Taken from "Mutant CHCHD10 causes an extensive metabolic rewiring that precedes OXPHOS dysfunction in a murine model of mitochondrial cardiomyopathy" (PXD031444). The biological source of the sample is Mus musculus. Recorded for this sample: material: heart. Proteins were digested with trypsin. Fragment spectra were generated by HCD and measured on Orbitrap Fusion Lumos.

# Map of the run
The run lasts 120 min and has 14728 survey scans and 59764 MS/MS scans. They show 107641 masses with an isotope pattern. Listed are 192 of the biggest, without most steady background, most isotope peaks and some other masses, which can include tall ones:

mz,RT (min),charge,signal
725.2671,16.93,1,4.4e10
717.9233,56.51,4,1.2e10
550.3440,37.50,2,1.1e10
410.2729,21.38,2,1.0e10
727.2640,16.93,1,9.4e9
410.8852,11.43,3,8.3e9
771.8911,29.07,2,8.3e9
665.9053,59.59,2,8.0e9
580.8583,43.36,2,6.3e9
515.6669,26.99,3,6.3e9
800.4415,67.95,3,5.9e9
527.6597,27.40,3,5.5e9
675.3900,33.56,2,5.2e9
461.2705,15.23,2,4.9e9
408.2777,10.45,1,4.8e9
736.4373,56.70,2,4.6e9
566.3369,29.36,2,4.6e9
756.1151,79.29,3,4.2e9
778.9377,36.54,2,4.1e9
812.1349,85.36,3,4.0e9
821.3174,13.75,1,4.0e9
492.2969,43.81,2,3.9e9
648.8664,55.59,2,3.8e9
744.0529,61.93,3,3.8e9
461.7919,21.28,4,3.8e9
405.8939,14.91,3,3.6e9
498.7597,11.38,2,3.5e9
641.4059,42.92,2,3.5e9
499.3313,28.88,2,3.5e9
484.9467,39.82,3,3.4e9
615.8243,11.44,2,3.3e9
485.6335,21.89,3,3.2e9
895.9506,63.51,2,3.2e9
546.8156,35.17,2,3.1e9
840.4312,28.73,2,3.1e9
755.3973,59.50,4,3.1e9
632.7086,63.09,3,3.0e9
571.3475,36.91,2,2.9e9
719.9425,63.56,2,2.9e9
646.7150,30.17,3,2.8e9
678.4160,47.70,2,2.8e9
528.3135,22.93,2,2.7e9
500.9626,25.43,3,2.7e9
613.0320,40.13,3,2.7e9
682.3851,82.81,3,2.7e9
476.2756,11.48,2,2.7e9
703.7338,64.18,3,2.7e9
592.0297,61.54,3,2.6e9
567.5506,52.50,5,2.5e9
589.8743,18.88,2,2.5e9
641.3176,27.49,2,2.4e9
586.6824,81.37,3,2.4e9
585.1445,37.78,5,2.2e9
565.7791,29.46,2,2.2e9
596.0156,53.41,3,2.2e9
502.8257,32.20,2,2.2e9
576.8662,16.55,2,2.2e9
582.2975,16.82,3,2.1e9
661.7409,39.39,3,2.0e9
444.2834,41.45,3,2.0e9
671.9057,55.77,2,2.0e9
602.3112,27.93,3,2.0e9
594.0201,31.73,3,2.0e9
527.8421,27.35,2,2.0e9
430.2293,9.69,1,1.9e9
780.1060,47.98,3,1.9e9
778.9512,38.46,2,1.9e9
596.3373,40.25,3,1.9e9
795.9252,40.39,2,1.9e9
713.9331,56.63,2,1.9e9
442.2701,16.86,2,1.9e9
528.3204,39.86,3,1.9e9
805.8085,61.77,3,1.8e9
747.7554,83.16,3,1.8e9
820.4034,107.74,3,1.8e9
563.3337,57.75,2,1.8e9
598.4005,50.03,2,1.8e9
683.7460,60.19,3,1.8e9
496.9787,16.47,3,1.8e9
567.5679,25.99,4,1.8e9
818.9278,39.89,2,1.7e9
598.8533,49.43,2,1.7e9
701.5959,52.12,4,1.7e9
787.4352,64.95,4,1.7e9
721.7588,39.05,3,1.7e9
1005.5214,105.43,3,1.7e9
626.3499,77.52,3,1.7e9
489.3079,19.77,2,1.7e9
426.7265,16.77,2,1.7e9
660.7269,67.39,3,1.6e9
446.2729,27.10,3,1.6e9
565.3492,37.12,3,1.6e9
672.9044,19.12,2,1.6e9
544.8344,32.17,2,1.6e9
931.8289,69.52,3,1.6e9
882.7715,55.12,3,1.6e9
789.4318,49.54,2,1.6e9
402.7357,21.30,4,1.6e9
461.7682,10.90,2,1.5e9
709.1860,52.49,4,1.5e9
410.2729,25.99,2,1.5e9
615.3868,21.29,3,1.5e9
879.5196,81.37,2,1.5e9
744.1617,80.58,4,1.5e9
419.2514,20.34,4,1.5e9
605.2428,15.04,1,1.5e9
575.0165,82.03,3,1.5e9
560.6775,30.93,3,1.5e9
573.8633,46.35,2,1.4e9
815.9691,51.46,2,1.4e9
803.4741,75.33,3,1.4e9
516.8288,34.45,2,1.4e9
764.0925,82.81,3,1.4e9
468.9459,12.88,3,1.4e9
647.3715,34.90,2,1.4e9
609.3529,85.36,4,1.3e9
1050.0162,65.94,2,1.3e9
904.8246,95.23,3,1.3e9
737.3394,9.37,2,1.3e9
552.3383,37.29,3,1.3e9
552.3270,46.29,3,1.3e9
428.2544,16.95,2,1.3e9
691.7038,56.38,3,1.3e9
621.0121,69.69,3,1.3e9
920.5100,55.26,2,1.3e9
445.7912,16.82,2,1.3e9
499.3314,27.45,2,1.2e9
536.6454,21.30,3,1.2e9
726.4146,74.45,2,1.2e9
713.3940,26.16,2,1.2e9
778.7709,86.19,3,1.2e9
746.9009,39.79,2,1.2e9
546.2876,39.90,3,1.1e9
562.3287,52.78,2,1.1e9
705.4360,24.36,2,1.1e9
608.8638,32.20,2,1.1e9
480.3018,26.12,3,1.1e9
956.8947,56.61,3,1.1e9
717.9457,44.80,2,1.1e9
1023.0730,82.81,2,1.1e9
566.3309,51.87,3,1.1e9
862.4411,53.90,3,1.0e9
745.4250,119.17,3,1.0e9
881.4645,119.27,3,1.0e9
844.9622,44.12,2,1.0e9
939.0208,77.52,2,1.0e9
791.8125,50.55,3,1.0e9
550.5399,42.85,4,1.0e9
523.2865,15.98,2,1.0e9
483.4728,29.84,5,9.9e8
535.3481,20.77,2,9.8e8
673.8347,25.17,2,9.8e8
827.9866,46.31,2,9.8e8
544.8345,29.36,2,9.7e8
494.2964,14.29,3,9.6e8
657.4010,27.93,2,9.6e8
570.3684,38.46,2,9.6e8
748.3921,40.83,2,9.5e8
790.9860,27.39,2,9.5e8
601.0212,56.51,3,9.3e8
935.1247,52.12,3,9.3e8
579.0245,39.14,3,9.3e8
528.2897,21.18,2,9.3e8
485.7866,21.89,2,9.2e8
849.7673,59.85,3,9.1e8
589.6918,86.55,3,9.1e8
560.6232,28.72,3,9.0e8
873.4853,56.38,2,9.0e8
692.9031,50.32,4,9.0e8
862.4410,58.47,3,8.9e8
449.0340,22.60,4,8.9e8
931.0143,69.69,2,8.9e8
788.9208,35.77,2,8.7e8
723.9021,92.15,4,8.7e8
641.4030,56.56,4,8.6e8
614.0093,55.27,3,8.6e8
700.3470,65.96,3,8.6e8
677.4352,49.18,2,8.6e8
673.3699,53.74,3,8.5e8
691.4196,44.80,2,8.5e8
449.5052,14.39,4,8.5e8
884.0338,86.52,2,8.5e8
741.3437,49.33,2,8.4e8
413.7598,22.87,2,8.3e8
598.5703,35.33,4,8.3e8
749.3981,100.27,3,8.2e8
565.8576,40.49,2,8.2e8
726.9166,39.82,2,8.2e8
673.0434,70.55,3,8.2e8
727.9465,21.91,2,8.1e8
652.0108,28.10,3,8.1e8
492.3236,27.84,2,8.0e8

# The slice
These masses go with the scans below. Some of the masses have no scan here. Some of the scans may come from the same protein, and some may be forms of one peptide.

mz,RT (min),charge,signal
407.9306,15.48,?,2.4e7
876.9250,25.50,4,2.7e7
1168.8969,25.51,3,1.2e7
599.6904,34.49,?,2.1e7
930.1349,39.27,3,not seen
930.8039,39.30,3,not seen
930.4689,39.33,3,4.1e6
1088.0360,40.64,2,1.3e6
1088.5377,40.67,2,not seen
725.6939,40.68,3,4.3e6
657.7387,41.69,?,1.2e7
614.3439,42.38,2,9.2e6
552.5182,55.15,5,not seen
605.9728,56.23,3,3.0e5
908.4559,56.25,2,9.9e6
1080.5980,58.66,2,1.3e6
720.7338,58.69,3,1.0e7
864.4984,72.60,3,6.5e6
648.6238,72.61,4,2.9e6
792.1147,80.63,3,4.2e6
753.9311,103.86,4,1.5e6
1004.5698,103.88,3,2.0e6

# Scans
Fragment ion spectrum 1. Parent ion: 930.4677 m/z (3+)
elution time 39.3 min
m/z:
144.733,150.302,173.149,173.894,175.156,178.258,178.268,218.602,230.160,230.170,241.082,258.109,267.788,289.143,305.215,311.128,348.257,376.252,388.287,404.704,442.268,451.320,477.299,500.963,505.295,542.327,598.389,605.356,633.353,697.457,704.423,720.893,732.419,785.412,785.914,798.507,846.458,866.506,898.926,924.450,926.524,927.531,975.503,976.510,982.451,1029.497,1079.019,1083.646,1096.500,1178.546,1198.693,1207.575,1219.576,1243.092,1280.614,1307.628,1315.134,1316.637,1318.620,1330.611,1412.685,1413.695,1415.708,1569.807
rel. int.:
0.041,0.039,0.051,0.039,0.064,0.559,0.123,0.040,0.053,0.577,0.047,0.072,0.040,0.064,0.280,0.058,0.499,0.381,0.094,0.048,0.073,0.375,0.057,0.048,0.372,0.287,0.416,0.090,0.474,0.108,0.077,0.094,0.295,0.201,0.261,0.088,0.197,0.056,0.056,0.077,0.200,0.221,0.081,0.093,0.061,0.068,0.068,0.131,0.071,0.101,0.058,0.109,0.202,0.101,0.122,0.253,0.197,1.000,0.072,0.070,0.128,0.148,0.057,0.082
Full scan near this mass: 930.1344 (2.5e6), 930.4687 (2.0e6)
Top candidate: (tmtpro)-AEQVNEEDENQDRETVFK(tmtpro) via the M+1 peak (medium) or (tmtpro)-AEQVNEEDEN(deam)QDRETVFK(tmtpro) (very low) or (tmtpro)-AEQVNEEDENQ(deam)DRETVFK(tmtpro) (very low)
Protein: a variant or close relative of Nexilin (Nexn, Q7TPW1)
Peak identities under the best match: {"internal EQ": 258.109, "whole tag": 305.215, "a1": 348.257, "b1": 376.252, "y1": 451.320, "a2": 477.299, "b2": 505.295, "y6++": 542.327, "y2": 598.389, "a3": 605.356, "b3": 633.353, "y3": 697.457, "a4": 704.423, "y9++": 720.893, "b4": 732.419, "y10++": 785.412, "y10++ isotope": 785.914, "y4": 798.507, "b5": 846.458, "y12-NH3++": 898.926, "parent-NH3+++": 924.450, "b6": 975.503, "b6 isotope": 976.510, "y6": 1083.646, "b8": 1219.576, "b9-H2O": 1330.611, "y10": 1569.807}

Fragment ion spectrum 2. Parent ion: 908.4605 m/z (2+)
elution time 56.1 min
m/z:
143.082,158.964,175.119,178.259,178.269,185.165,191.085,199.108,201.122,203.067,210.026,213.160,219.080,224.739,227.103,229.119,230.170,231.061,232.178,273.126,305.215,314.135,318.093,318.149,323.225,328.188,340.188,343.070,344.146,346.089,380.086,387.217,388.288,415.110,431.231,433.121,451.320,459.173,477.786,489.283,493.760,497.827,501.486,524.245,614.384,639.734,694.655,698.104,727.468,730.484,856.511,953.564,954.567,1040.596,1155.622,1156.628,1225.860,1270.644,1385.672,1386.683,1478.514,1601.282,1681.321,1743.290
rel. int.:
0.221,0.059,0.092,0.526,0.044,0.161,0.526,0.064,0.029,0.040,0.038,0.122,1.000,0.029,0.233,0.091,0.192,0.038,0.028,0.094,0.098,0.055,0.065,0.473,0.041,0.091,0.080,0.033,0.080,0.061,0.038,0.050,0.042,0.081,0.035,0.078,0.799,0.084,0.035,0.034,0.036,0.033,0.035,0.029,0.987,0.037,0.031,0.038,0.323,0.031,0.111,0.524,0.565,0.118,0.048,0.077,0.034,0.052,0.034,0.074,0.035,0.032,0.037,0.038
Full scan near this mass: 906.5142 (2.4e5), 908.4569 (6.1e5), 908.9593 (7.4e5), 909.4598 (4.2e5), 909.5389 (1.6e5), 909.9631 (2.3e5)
Top candidate: SMVLDDDSPEIYK(tmtpro) (high)
Protein: Nexilin (Nexn, Q7TPW1)
Peak identities: {"internal VL-CO": 185.165, "a2": 191.085, "internal PE-CO": 199.108, "internal LD-CO": 201.122, "internal DS": 203.067, "internal VL": 213.160, "b2": 219.080, "internal PE": 227.103, "internal LD": 229.119, "internal DD": 231.061, "whole tag": 305.215, "internal SPE": 314.135, "internal DDS": 318.093, "b3": 318.149, "internal VLD": 328.188, "internal PEI": 340.188, "internal LDD": 344.146, "internal DDD": 346.089, "b4": 431.231, "internal DDDS": 433.121, "y1": 451.320, "internal LDDD": 459.173, "y2": 614.384, "y3": 727.468, "y4": 856.511, "y5": 953.564, "y5 isotope": 954.567, "y6": 1040.596, "y7": 1155.622, "y8": 1270.644, "y9": 1385.672}

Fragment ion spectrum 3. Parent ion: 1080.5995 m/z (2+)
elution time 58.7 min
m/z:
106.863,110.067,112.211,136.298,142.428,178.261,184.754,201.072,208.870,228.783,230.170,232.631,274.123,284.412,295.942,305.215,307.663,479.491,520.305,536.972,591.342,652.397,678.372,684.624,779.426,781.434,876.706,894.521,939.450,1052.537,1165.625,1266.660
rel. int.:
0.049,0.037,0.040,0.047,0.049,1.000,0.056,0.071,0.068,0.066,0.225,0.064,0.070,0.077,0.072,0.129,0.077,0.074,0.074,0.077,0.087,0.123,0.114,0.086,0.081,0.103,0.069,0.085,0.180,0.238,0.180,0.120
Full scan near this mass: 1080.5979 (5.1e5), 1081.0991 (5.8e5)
Top candidate: (tmtpro)-GSAASTC(cam)ILTIESK(tmtpro)N (high)
Protein: a variant or close relative of Nexilin (Nexn, Q7TPW1)
Peak identities: {"whole tag": 305.215, "b3": 520.305, "b4": 591.342, "y3": 652.397, "b5": 678.372, "b6": 779.426, "y4": 781.434, "y5": 894.521, "b7": 939.450, "b8": 1052.537, "b9": 1165.625, "b10": 1266.660}

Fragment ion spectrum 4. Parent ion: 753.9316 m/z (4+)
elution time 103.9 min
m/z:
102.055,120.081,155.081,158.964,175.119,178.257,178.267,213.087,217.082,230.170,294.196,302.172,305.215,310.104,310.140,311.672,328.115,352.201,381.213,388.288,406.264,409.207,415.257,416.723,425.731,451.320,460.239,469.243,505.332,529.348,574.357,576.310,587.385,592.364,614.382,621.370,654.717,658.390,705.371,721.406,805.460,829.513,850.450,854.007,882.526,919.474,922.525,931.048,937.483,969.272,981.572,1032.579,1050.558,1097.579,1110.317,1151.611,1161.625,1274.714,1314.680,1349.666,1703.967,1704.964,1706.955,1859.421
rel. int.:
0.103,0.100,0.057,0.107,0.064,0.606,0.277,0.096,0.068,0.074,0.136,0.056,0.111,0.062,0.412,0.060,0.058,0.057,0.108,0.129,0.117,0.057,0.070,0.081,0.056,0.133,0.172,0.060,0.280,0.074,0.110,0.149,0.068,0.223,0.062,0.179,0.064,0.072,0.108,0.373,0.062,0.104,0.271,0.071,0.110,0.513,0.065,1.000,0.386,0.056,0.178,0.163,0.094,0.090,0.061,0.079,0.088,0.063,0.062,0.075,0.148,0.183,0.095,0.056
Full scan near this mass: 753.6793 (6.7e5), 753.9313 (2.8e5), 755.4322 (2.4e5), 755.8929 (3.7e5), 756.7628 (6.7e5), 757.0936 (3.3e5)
Top candidate: (tmtpro)-TVSQ(deam)ESLTPGK(tmtpro)LEINFEQLLR via the M+1 peak (fairly high)
Protein: Nexilin (Nexn, Q7TPW1)
Peak identities: {"E immonium": 102.055, "F immonium": 120.081, "internal PG": 155.081, "y1": 175.119, "internal SQ(deam)": 217.082, "internal SLT": 302.172, "whole tag": 305.215, "b1": 406.264, "b2": 505.332, "y4": 529.348, "b3-H2O": 574.357, "internal PGK(tmtpro)": 587.385, "b3": 592.364, "y14+++": 654.717, "y5": 658.390, "b4": 721.406, "y6": 805.460, "internal PGK(tmtpro)LE": 829.513, "b5": 850.450, "y11++": 854.007, "y12++": 882.526, "b6-H2O": 919.474, "y13++": 931.048, "b6": 937.483, "y14++": 981.572, "y8": 1032.579, "b7": 1050.558, "b8": 1151.611, "y9": 1161.625, "y10": 1274.714}

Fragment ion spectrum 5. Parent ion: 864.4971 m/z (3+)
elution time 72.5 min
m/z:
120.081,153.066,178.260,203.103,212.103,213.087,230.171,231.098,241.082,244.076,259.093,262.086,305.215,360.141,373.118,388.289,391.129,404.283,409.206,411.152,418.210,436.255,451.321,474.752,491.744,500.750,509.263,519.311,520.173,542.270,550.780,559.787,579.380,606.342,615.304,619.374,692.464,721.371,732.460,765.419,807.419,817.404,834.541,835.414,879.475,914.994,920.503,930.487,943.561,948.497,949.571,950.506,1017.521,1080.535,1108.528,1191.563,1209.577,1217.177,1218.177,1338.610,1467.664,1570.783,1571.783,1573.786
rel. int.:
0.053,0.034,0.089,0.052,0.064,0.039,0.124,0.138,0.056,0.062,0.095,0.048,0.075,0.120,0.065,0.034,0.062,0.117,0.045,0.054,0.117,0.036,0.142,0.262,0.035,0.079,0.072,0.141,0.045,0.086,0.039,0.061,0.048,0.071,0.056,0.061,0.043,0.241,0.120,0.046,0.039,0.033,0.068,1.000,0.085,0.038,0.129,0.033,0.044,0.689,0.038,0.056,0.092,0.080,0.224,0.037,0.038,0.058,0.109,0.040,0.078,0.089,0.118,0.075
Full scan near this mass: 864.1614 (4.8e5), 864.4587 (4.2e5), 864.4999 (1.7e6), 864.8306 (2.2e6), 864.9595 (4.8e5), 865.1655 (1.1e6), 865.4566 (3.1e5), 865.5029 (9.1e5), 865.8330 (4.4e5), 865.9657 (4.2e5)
Top candidate: (tmtpro)-MQFEQK(tmtpro)EIDAALQK(tmtpro) (fairly high)
Protein: Nexilin (Nexn, Q7TPW1)
Peak identities: {"F immonium": 120.081, "whole tag": 305.215, "b1": 436.255, "y1": 451.321, "y2": 579.380, "y3": 692.464, "b7++": 765.419, "y5": 834.541, "b9++": 879.475, "b10++": 914.994, "y6": 949.571, "b11++": 950.506}

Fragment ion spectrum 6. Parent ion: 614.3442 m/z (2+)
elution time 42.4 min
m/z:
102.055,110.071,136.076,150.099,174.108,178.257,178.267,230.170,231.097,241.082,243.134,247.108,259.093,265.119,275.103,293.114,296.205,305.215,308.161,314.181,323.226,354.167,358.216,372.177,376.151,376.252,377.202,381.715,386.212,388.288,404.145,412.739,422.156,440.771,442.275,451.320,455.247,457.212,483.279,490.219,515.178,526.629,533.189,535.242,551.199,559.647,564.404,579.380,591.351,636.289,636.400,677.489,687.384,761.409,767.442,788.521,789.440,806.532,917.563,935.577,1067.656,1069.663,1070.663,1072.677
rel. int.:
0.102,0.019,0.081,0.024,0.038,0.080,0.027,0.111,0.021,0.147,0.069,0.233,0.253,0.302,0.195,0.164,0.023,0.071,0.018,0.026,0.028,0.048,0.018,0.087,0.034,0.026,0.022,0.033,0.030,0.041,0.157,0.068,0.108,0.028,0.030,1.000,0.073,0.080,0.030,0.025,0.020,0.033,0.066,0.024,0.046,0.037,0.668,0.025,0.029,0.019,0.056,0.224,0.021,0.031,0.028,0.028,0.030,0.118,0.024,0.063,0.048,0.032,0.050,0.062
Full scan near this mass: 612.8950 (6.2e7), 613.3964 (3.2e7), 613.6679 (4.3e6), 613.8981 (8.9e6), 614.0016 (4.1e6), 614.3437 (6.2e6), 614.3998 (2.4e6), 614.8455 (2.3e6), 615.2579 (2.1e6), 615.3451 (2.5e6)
Top candidate: EYEELIK(tmtpro) (high)
Protein: Nexilin (Nexn, Q7TPW1)
Peak identities: {"a1": 102.055, "Y immonium": 136.076, "internal EE-CO": 231.097, "internal EE-H2O": 241.082, "internal EL": 243.134, "internal EE": 259.093, "a2": 265.119, "b2-H2O": 275.103, "b2": 293.114, "whole tag": 305.215, "internal EEL-H2O": 354.167, "internal EEL": 372.177, "b3-H2O": 404.145, "b3": 422.156, "y1": 451.320, "b4-H2O": 533.189, "internal YEEL": 535.242, "b4": 551.199, "y2": 564.404, "y3": 677.489, "y4-H2O": 788.521, "y4": 806.532, "y5-H2O": 917.563, "y5": 935.577}

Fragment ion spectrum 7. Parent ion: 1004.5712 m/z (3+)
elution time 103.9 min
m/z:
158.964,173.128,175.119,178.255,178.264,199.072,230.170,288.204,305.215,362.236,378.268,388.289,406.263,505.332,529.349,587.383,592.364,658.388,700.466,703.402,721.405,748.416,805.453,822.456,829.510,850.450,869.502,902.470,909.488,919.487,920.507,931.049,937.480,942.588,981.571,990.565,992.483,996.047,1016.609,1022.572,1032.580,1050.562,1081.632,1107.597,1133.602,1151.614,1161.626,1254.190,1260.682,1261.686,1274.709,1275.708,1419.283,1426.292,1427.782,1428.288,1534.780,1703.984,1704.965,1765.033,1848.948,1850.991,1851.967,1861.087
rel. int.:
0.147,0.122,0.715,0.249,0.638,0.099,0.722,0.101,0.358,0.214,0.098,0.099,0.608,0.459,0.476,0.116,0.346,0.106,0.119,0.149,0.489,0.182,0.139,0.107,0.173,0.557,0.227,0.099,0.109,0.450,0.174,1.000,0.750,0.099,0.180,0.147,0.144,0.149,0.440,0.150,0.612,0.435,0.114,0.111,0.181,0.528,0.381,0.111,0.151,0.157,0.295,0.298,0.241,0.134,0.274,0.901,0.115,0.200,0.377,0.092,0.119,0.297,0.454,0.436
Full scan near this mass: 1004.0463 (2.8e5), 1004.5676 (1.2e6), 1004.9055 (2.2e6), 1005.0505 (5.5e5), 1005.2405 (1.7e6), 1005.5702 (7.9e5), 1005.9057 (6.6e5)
Top candidate: (tmtpro)-TVSQ(deam)ESLTPGK(tmtpro)LEINFEQLLR (high)
Protein: Nexilin (Nexn, Q7TPW1)
Peak identities: {"y1": 175.119, "y2": 288.204, "whole tag": 305.215, "a1": 378.268, "b1": 406.263, "b2": 505.332, "y4": 529.349, "internal PGK(tmtpro)": 587.383, "b3": 592.364, "y5": 658.388, "internal PGK(tmtpro)L": 700.466, "b4-H2O": 703.402, "b4": 721.405, "y6": 805.453, "a5": 822.456, "internal PGK(tmtpro)LE": 829.510, "b5": 850.450, "b11++": 869.502, "y7-NH3": 902.470, "a6": 909.488, "y13++": 931.049, "b6": 937.480, "y14++": 981.571, "b13++": 990.565, "a7": 1022.572, "y8": 1032.580, "b7": 1050.562, "y16++": 1081.632, "b8-H2O": 1133.602, "b8": 1151.614, "y9": 1161.626, "y19++": 1254.190, "y10": 1274.709, "y10 isotope": 1275.708, "b20++": 1419.283, "y13": 1861.087}

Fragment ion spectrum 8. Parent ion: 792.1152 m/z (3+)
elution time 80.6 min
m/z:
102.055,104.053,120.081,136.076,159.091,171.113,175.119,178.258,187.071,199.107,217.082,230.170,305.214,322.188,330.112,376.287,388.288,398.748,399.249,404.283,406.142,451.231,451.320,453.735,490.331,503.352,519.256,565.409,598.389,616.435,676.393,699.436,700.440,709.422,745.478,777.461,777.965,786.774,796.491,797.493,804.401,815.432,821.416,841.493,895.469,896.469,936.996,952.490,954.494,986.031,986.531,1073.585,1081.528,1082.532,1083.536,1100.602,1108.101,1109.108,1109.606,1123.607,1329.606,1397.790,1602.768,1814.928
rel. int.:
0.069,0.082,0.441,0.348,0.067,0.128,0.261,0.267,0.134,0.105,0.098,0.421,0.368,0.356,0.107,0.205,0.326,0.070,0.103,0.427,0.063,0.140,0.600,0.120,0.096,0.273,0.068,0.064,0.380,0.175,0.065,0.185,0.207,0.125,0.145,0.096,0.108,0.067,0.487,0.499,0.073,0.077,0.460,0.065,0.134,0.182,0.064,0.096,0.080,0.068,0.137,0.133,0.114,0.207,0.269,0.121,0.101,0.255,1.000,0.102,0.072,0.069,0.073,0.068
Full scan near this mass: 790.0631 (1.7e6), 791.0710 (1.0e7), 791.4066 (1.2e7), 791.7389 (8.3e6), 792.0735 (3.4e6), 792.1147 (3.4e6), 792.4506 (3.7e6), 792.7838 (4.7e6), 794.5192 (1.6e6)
Top candidate: (tmtpro)-VVIEFNK(tmtpro)DQLEEFR (high)
Protein: Myosin light chain 6B (Myl6b, Q8CI43)
Peak identities: {"E immonium": 102.055, "F immonium": 120.081, "y1": 175.119, "whole tag": 305.214, "y2": 322.188, "a1": 376.287, "b1": 404.283, "y3": 451.231, "b2": 503.352, "b3": 616.435, "internal K(tmtpro)DQ": 676.393, "b4": 745.478, "b8++": 777.461, "b8++ isotope": 777.965, "y10++": 815.432, "y6": 821.416, "b9++": 841.493, "y13++": 986.031, "y13++ isotope": 986.531}

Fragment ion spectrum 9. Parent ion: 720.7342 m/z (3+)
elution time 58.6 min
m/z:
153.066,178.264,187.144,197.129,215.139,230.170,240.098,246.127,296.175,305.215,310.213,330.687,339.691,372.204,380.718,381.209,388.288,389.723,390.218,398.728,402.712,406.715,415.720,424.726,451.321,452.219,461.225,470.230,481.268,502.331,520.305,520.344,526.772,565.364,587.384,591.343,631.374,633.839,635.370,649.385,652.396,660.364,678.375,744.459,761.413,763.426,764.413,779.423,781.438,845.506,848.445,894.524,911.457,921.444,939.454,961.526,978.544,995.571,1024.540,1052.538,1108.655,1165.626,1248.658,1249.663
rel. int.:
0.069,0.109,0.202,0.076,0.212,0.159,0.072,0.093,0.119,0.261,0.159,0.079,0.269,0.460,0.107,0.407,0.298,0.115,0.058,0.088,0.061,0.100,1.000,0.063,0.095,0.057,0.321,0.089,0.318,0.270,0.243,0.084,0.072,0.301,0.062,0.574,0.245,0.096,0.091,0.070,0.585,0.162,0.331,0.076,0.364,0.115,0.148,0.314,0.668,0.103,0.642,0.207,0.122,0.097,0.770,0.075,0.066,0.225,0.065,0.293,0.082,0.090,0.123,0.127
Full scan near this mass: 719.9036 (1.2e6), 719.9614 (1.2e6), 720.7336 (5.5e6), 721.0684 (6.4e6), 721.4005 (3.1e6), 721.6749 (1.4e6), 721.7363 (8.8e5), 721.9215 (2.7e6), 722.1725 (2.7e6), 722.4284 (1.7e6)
The same neutral mass as scan 3, at another charge and at about the same time. The peaks in common include scan 3's b5, b6, b7, b8, b9, y3, y4 and y5.
Top candidate: (tmtpro)-GSAASTC(cam)ILTIESK(tmtpro)N (high)
Protein: a variant or close relative of Nexilin (Nexn, Q7TPW1)
Peak identities: {"internal LT-CO": 187.144, "internal LT-H2O": 197.129, "internal LT": 215.139, "whole tag": 305.215, "internal SK(tmtpro)-H2O": 502.331, "b3": 520.305, "internal SK(tmtpro)": 520.344, "y2": 565.364, "b4": 591.343, "internal ESK(tmtpro)-H2O": 631.374, "y3-NH3": 635.370, "internal ESK(tmtpro)": 649.385, "y3": 652.396, "b5-H2O": 660.364, "b5": 678.375, "b6-H2O": 761.413, "y4-H2O": 763.426, "y4-NH3": 764.413, "b6": 779.423, "y4": 781.438, "y5": 894.524, "a7": 911.457, "b7-H2O": 921.444, "b7": 939.454, "y6-NH3": 978.544, "y6": 995.571, "a8": 1024.540, "b8": 1052.538, "y7": 1108.655, "b9": 1165.626, "b10-H2O": 1248.658, "b10-H2O isotope": 1249.663}

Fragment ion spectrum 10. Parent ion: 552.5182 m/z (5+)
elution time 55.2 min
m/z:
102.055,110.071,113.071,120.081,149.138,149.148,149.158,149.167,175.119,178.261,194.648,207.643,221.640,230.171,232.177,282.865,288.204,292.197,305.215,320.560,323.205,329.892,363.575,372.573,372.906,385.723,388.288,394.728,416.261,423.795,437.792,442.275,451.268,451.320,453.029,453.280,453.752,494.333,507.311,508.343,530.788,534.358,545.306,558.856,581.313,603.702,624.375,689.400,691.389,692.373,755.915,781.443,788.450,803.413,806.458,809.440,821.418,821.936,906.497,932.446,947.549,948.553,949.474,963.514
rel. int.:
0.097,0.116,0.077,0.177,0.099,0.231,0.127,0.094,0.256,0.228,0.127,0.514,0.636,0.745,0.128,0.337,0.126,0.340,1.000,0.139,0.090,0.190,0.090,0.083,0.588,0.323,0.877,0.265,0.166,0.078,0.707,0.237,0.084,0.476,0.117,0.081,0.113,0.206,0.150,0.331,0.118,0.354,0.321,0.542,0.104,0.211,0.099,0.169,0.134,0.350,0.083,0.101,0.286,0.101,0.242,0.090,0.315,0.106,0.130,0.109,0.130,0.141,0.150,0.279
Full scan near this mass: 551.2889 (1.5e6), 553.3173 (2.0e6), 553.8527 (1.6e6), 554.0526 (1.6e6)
Top candidate: (tmtpro)-HK(tmtpro)LEMEK(tmtpro)QEFEQLR via the M+1 peak (high)
Protein: Nexilin (Nexn, Q7TPW1)
Peak identities: {"E immonium": 102.055, "H immonium": 110.071, "F immonium": 120.081, "y1": 175.119, "b1++": 221.640, "y2": 288.204, "b2+++": 292.197, "whole tag": 305.215, "b3+++": 329.892, "b4+++": 372.906, "y3": 416.261, "b2++": 437.792, "b1": 442.275, "b3++": 494.333, "y4": 545.306, "b4++": 558.856, "b7+++": 603.702, "b5++": 624.375, "b9+++": 689.400, "y8++": 691.389, "y5": 692.373, "y9++": 755.915, "b11+++": 781.443, "y6-H2O": 803.413, "y6": 821.418, "y7-NH3": 932.446, "y7": 949.474}

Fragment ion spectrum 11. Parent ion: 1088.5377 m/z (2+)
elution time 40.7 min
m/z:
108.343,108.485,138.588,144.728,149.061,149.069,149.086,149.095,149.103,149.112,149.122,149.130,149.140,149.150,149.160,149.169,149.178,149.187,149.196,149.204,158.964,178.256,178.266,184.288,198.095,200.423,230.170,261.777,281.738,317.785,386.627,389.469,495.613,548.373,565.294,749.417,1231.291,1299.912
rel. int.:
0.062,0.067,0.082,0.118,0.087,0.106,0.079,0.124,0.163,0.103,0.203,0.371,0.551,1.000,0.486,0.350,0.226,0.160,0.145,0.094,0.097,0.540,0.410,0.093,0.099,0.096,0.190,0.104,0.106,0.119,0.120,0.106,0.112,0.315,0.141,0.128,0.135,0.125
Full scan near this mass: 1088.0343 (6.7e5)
Top candidate: (tmtpro)-EMLASDDEEESSPK(tmtpro) via the M+1 peak (low)
Protein: Nexilin (Nexn, Q7TPW1), if the peptide is right
Peak identities: {"y2": 548.373, "b2": 565.294, "b4": 749.417}

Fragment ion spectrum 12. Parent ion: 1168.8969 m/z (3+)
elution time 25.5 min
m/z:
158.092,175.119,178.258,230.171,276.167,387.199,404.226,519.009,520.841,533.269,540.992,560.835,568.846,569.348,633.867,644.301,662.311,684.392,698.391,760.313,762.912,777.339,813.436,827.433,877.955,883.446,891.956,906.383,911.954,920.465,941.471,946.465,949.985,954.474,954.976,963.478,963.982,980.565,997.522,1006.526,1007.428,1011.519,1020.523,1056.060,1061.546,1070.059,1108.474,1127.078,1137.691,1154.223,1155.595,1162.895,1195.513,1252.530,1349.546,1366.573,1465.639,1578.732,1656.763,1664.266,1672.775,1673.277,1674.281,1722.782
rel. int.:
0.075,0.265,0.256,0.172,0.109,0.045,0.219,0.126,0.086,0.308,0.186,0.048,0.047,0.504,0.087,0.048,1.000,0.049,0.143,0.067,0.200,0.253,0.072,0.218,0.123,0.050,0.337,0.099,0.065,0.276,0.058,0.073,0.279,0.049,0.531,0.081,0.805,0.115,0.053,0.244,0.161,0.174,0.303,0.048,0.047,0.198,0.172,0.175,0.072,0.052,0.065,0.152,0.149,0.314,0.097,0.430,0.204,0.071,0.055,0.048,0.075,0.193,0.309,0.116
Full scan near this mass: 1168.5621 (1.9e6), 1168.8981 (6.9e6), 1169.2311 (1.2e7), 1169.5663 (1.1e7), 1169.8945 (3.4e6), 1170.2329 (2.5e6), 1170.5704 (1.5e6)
Top candidate: (tmtpro)-K(tmtpro)REDEEEEEGSIVNGSTTEDEEQTR (high)
Protein: Nexilin (Nexn, Q7TPW1)
Peak identities: {"y1-NH3": 158.092, "y1": 175.119, "y2": 276.167, "y3-NH3": 387.199, "y3": 404.226, "y4": 533.269, "b4-NH3++": 560.835, "b4++": 569.348, "b5++": 633.867, "y5-H2O": 644.301, "y5": 662.311, "b6++": 698.391, "y6-NH3": 760.313, "b7++": 762.912, "y6": 777.339, "b8++": 827.433, "b9-NH3++": 883.446, "b9++": 891.956, "y7": 906.383, "b10-NH3++": 911.954, "b10++": 920.465, "b11-H2O++": 954.976, "b11++": 963.982, "y8": 1007.428, "b12-H2O++": 1011.519, "b12++": 1020.523, "b13-NH3++": 1061.546, "b13++": 1070.059, "y9": 1108.474, "b14++": 1127.078, "b4": 1137.691, "b15++": 1155.595, "parent-H2O+++": 1162.895, "y10": 1195.513, "y11": 1252.530, "y12-NH3": 1349.546, "y12": 1366.573, "y13": 1465.639, "y14": 1578.732, "y16": 1722.782}

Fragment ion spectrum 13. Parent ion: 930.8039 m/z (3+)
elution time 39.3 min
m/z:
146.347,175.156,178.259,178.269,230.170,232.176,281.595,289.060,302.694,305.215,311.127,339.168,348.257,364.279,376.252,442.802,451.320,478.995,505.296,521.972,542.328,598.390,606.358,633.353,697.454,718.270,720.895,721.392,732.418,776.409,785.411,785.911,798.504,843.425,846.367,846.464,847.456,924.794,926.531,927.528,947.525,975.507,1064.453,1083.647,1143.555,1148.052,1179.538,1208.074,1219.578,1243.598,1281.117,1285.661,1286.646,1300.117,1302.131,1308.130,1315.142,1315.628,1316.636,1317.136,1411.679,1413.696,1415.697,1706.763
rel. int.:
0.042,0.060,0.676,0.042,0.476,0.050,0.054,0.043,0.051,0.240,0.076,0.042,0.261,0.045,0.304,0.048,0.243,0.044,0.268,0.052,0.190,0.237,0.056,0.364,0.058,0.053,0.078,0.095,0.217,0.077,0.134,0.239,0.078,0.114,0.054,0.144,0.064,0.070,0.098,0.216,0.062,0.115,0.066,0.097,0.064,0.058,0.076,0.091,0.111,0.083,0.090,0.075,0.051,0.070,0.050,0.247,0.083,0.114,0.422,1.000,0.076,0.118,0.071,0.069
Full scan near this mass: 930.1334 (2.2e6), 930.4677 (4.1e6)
Top candidate: (tmtpro)-AEQVNEEDENQDRETVFK(tmtpro) via the M+2 peak (fairly high)
Protein: a variant or close relative of Nexilin (Nexn, Q7TPW1)
Peak identities: {"whole tag": 305.215, "a1": 348.257, "b1": 376.252, "y1": 451.320, "b2": 505.296, "y6++": 542.328, "y2": 598.390, "b3": 633.353, "y3": 697.454, "y9++": 720.895, "y9++ isotope": 721.392, "b4": 732.418, "y10-H2O++": 776.409, "y10++": 785.411, "y10++ isotope": 785.911, "y4": 798.504, "b5": 846.464, "b6": 975.507, "y6": 1083.647, "b8": 1219.578}

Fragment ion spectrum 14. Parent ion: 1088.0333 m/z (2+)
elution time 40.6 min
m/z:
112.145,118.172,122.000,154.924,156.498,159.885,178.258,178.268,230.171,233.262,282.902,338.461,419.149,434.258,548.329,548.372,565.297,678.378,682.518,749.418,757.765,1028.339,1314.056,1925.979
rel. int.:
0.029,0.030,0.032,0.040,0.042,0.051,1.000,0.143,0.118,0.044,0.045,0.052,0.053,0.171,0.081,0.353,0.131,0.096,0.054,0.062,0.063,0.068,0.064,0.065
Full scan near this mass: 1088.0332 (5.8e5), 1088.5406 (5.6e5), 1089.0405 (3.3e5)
Top candidate: (tmtpro)-EMLASDDEEESSPK(tmtpro) (fairly high)
Protein: Nexilin (Nexn, Q7TPW1)
Peak identities: {"b1": 434.258, "y2": 548.372, "b2": 565.297, "b3": 678.378, "b4": 749.418}

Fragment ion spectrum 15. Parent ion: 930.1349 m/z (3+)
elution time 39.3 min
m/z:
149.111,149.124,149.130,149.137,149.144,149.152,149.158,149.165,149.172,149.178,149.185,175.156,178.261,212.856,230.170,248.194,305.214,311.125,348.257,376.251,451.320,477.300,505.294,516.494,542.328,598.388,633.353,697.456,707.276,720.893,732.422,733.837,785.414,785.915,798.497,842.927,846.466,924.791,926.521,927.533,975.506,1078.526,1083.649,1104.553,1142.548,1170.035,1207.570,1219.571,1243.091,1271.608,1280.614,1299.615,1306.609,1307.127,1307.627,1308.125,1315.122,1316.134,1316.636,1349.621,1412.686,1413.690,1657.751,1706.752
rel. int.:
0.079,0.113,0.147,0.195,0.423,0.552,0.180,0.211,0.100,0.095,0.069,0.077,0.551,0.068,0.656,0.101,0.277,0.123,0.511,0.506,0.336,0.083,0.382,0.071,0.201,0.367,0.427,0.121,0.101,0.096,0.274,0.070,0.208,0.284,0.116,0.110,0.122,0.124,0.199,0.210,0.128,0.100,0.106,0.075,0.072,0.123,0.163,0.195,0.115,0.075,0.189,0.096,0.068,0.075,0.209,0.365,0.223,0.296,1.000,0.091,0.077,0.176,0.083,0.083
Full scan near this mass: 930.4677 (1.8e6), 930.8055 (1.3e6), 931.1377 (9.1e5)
Top candidate: (tmtpro)-AEQVNEEDENQDRETVFK(tmtpro) (high)
Protein: a variant or close relative of Nexilin (Nexn, Q7TPW1)
Peak identities: {"whole tag": 305.214, "a1": 348.257, "b1": 376.251, "y1": 451.320, "a2": 477.300, "b2": 505.294, "y6++": 542.328, "y2": 598.388, "b3": 633.353, "y3": 697.456, "y9++": 720.893, "b4": 732.422, "y10++": 785.414, "y10++ isotope": 785.915, "y4": 798.497, "y11++": 842.927, "b5": 846.466, "b6": 975.506, "y15++": 1078.526, "y6": 1083.649, "b7": 1104.553, "y16++": 1142.548, "b8": 1219.571}

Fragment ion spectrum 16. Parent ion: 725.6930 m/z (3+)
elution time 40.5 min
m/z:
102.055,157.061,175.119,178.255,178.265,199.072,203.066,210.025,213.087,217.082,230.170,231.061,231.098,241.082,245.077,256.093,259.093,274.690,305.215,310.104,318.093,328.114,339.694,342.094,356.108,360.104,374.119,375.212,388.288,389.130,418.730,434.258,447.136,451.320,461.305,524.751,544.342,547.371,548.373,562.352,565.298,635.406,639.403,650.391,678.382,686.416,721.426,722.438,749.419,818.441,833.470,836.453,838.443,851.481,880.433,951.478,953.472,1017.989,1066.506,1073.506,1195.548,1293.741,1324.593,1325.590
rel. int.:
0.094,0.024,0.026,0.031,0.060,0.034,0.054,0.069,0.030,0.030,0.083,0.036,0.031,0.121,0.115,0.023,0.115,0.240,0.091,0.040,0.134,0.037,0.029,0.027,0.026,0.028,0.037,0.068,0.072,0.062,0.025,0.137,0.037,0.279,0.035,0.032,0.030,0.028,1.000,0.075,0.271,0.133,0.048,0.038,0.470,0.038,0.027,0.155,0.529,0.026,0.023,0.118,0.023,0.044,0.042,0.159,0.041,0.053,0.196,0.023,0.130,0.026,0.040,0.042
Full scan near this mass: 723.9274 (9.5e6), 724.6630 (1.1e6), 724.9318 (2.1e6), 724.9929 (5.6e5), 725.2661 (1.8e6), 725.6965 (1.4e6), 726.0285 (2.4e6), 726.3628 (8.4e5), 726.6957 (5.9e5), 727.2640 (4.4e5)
Same neutral mass as scan 14, in a different charge state and at about the same time. Recurring here: that scan's b1, b2, b3, b4 and y2.
Top candidate: (tmtpro)-EMLASDDEEESSPK(tmtpro) (high)
Protein: Nexilin (Nexn, Q7TPW1)
Peak identities: {"E immonium": 102.055, "internal ES-H2O": 199.072, "internal SD": 203.066, "internal ES": 217.082, "internal DD": 231.061, "internal EE-CO": 231.098, "internal EE-H2O": 241.082, "internal DE": 245.077, "internal EE": 259.093, "y2++": 274.690, "whole tag": 305.215, "internal SDD": 318.093, "internal DDE-H2O": 342.094, "internal DEE-H2O": 356.108, "internal DDE": 360.104, "internal DEE": 374.119, "internal ASDD": 389.130, "b1": 434.258, "internal SDDE": 447.136, "y1": 451.320, "y2": 548.373, "b2": 565.298, "y3": 635.406, "a3": 650.391, "b3": 678.382, "a4": 721.426, "y4": 722.438, "b4": 749.419, "b5-H2O": 818.441, "y5-H2O": 833.470, "b5": 836.453, "y5": 851.481, "b6": 951.478, "b7": 1066.506, "b8": 1195.548, "b9": 1324.593, "b9 isotope": 1325.590}

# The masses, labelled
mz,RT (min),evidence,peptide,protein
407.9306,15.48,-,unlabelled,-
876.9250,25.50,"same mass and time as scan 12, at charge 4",(tmtpro)-K(tmtpro)REDEEEEEGSIVNGSTTEDEEQTR,Nexn
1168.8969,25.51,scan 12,(tmtpro)-K(tmtpro)REDEEEEEGSIVNGSTTEDEEQTR,Nexn
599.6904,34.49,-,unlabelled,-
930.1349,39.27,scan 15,(tmtpro)-AEQVNEEDENQDRETVFK(tmtpro),a variant or close relative of Nexn
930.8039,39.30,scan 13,(tmtpro)-AEQVNEEDENQDRETVFK(tmtpro) via the M+2 peak,a variant or close relative of Nexn
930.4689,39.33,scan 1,(tmtpro)-AEQVNEEDENQDRETVFK(tmtpro) via the M+1 peak (modification uncertain),a variant or close relative of Nexn
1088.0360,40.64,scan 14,(tmtpro)-EMLASDDEEESSPK(tmtpro),Nexn
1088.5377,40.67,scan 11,(tmtpro)-EMLASDDEEESSPK(tmtpro) via the M+1 peak (uncertain),"Nexn, if the peptide is right"
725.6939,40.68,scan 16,(tmtpro)-EMLASDDEEESSPK(tmtpro),Nexn
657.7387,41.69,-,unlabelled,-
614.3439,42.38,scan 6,EYEELIK(tmtpro),Nexn
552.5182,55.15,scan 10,(tmtpro)-HK(tmtpro)LEMEK(tmtpro)QEFEQLR via the M+1 peak,Nexn
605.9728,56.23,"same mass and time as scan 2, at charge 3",SMVLDDDSPEIYK(tmtpro),Nexn
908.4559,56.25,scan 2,SMVLDDDSPEIYK(tmtpro),Nexn
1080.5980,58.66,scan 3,(tmtpro)-GSAASTC(cam)ILTIESK(tmtpro)N,a variant or close relative of Nexn
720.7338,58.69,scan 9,(tmtpro)-GSAASTC(cam)ILTIESK(tmtpro)N,a variant or close relative of Nexn
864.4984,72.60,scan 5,(tmtpro)-MQFEQK(tmtpro)EIDAALQK(tmtpro),Nexn
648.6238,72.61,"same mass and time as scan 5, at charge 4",(tmtpro)-MQFEQK(tmtpro)EIDAALQK(tmtpro),Nexn
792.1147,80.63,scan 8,(tmtpro)-VVIEFNK(tmtpro)DQLEEFR,Myl6b
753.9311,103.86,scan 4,(tmtpro)-TVSQ(deam)ESLTPGK(tmtpro)LEINFEQLLR via the M+1 peak,Nexn
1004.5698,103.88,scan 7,(tmtpro)-TVSQ(deam)ESLTPGK(tmtpro)LEINFEQLLR,Nexn

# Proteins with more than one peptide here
- Scans 1, 2, 3, 4, 5, 6, 7, 9, 10, 12, 13, 14, 15 and 16: 9 peptides of Nexilin (Nexn, Q7TPW1) or of its close relatives. Scan 11 may belong here too.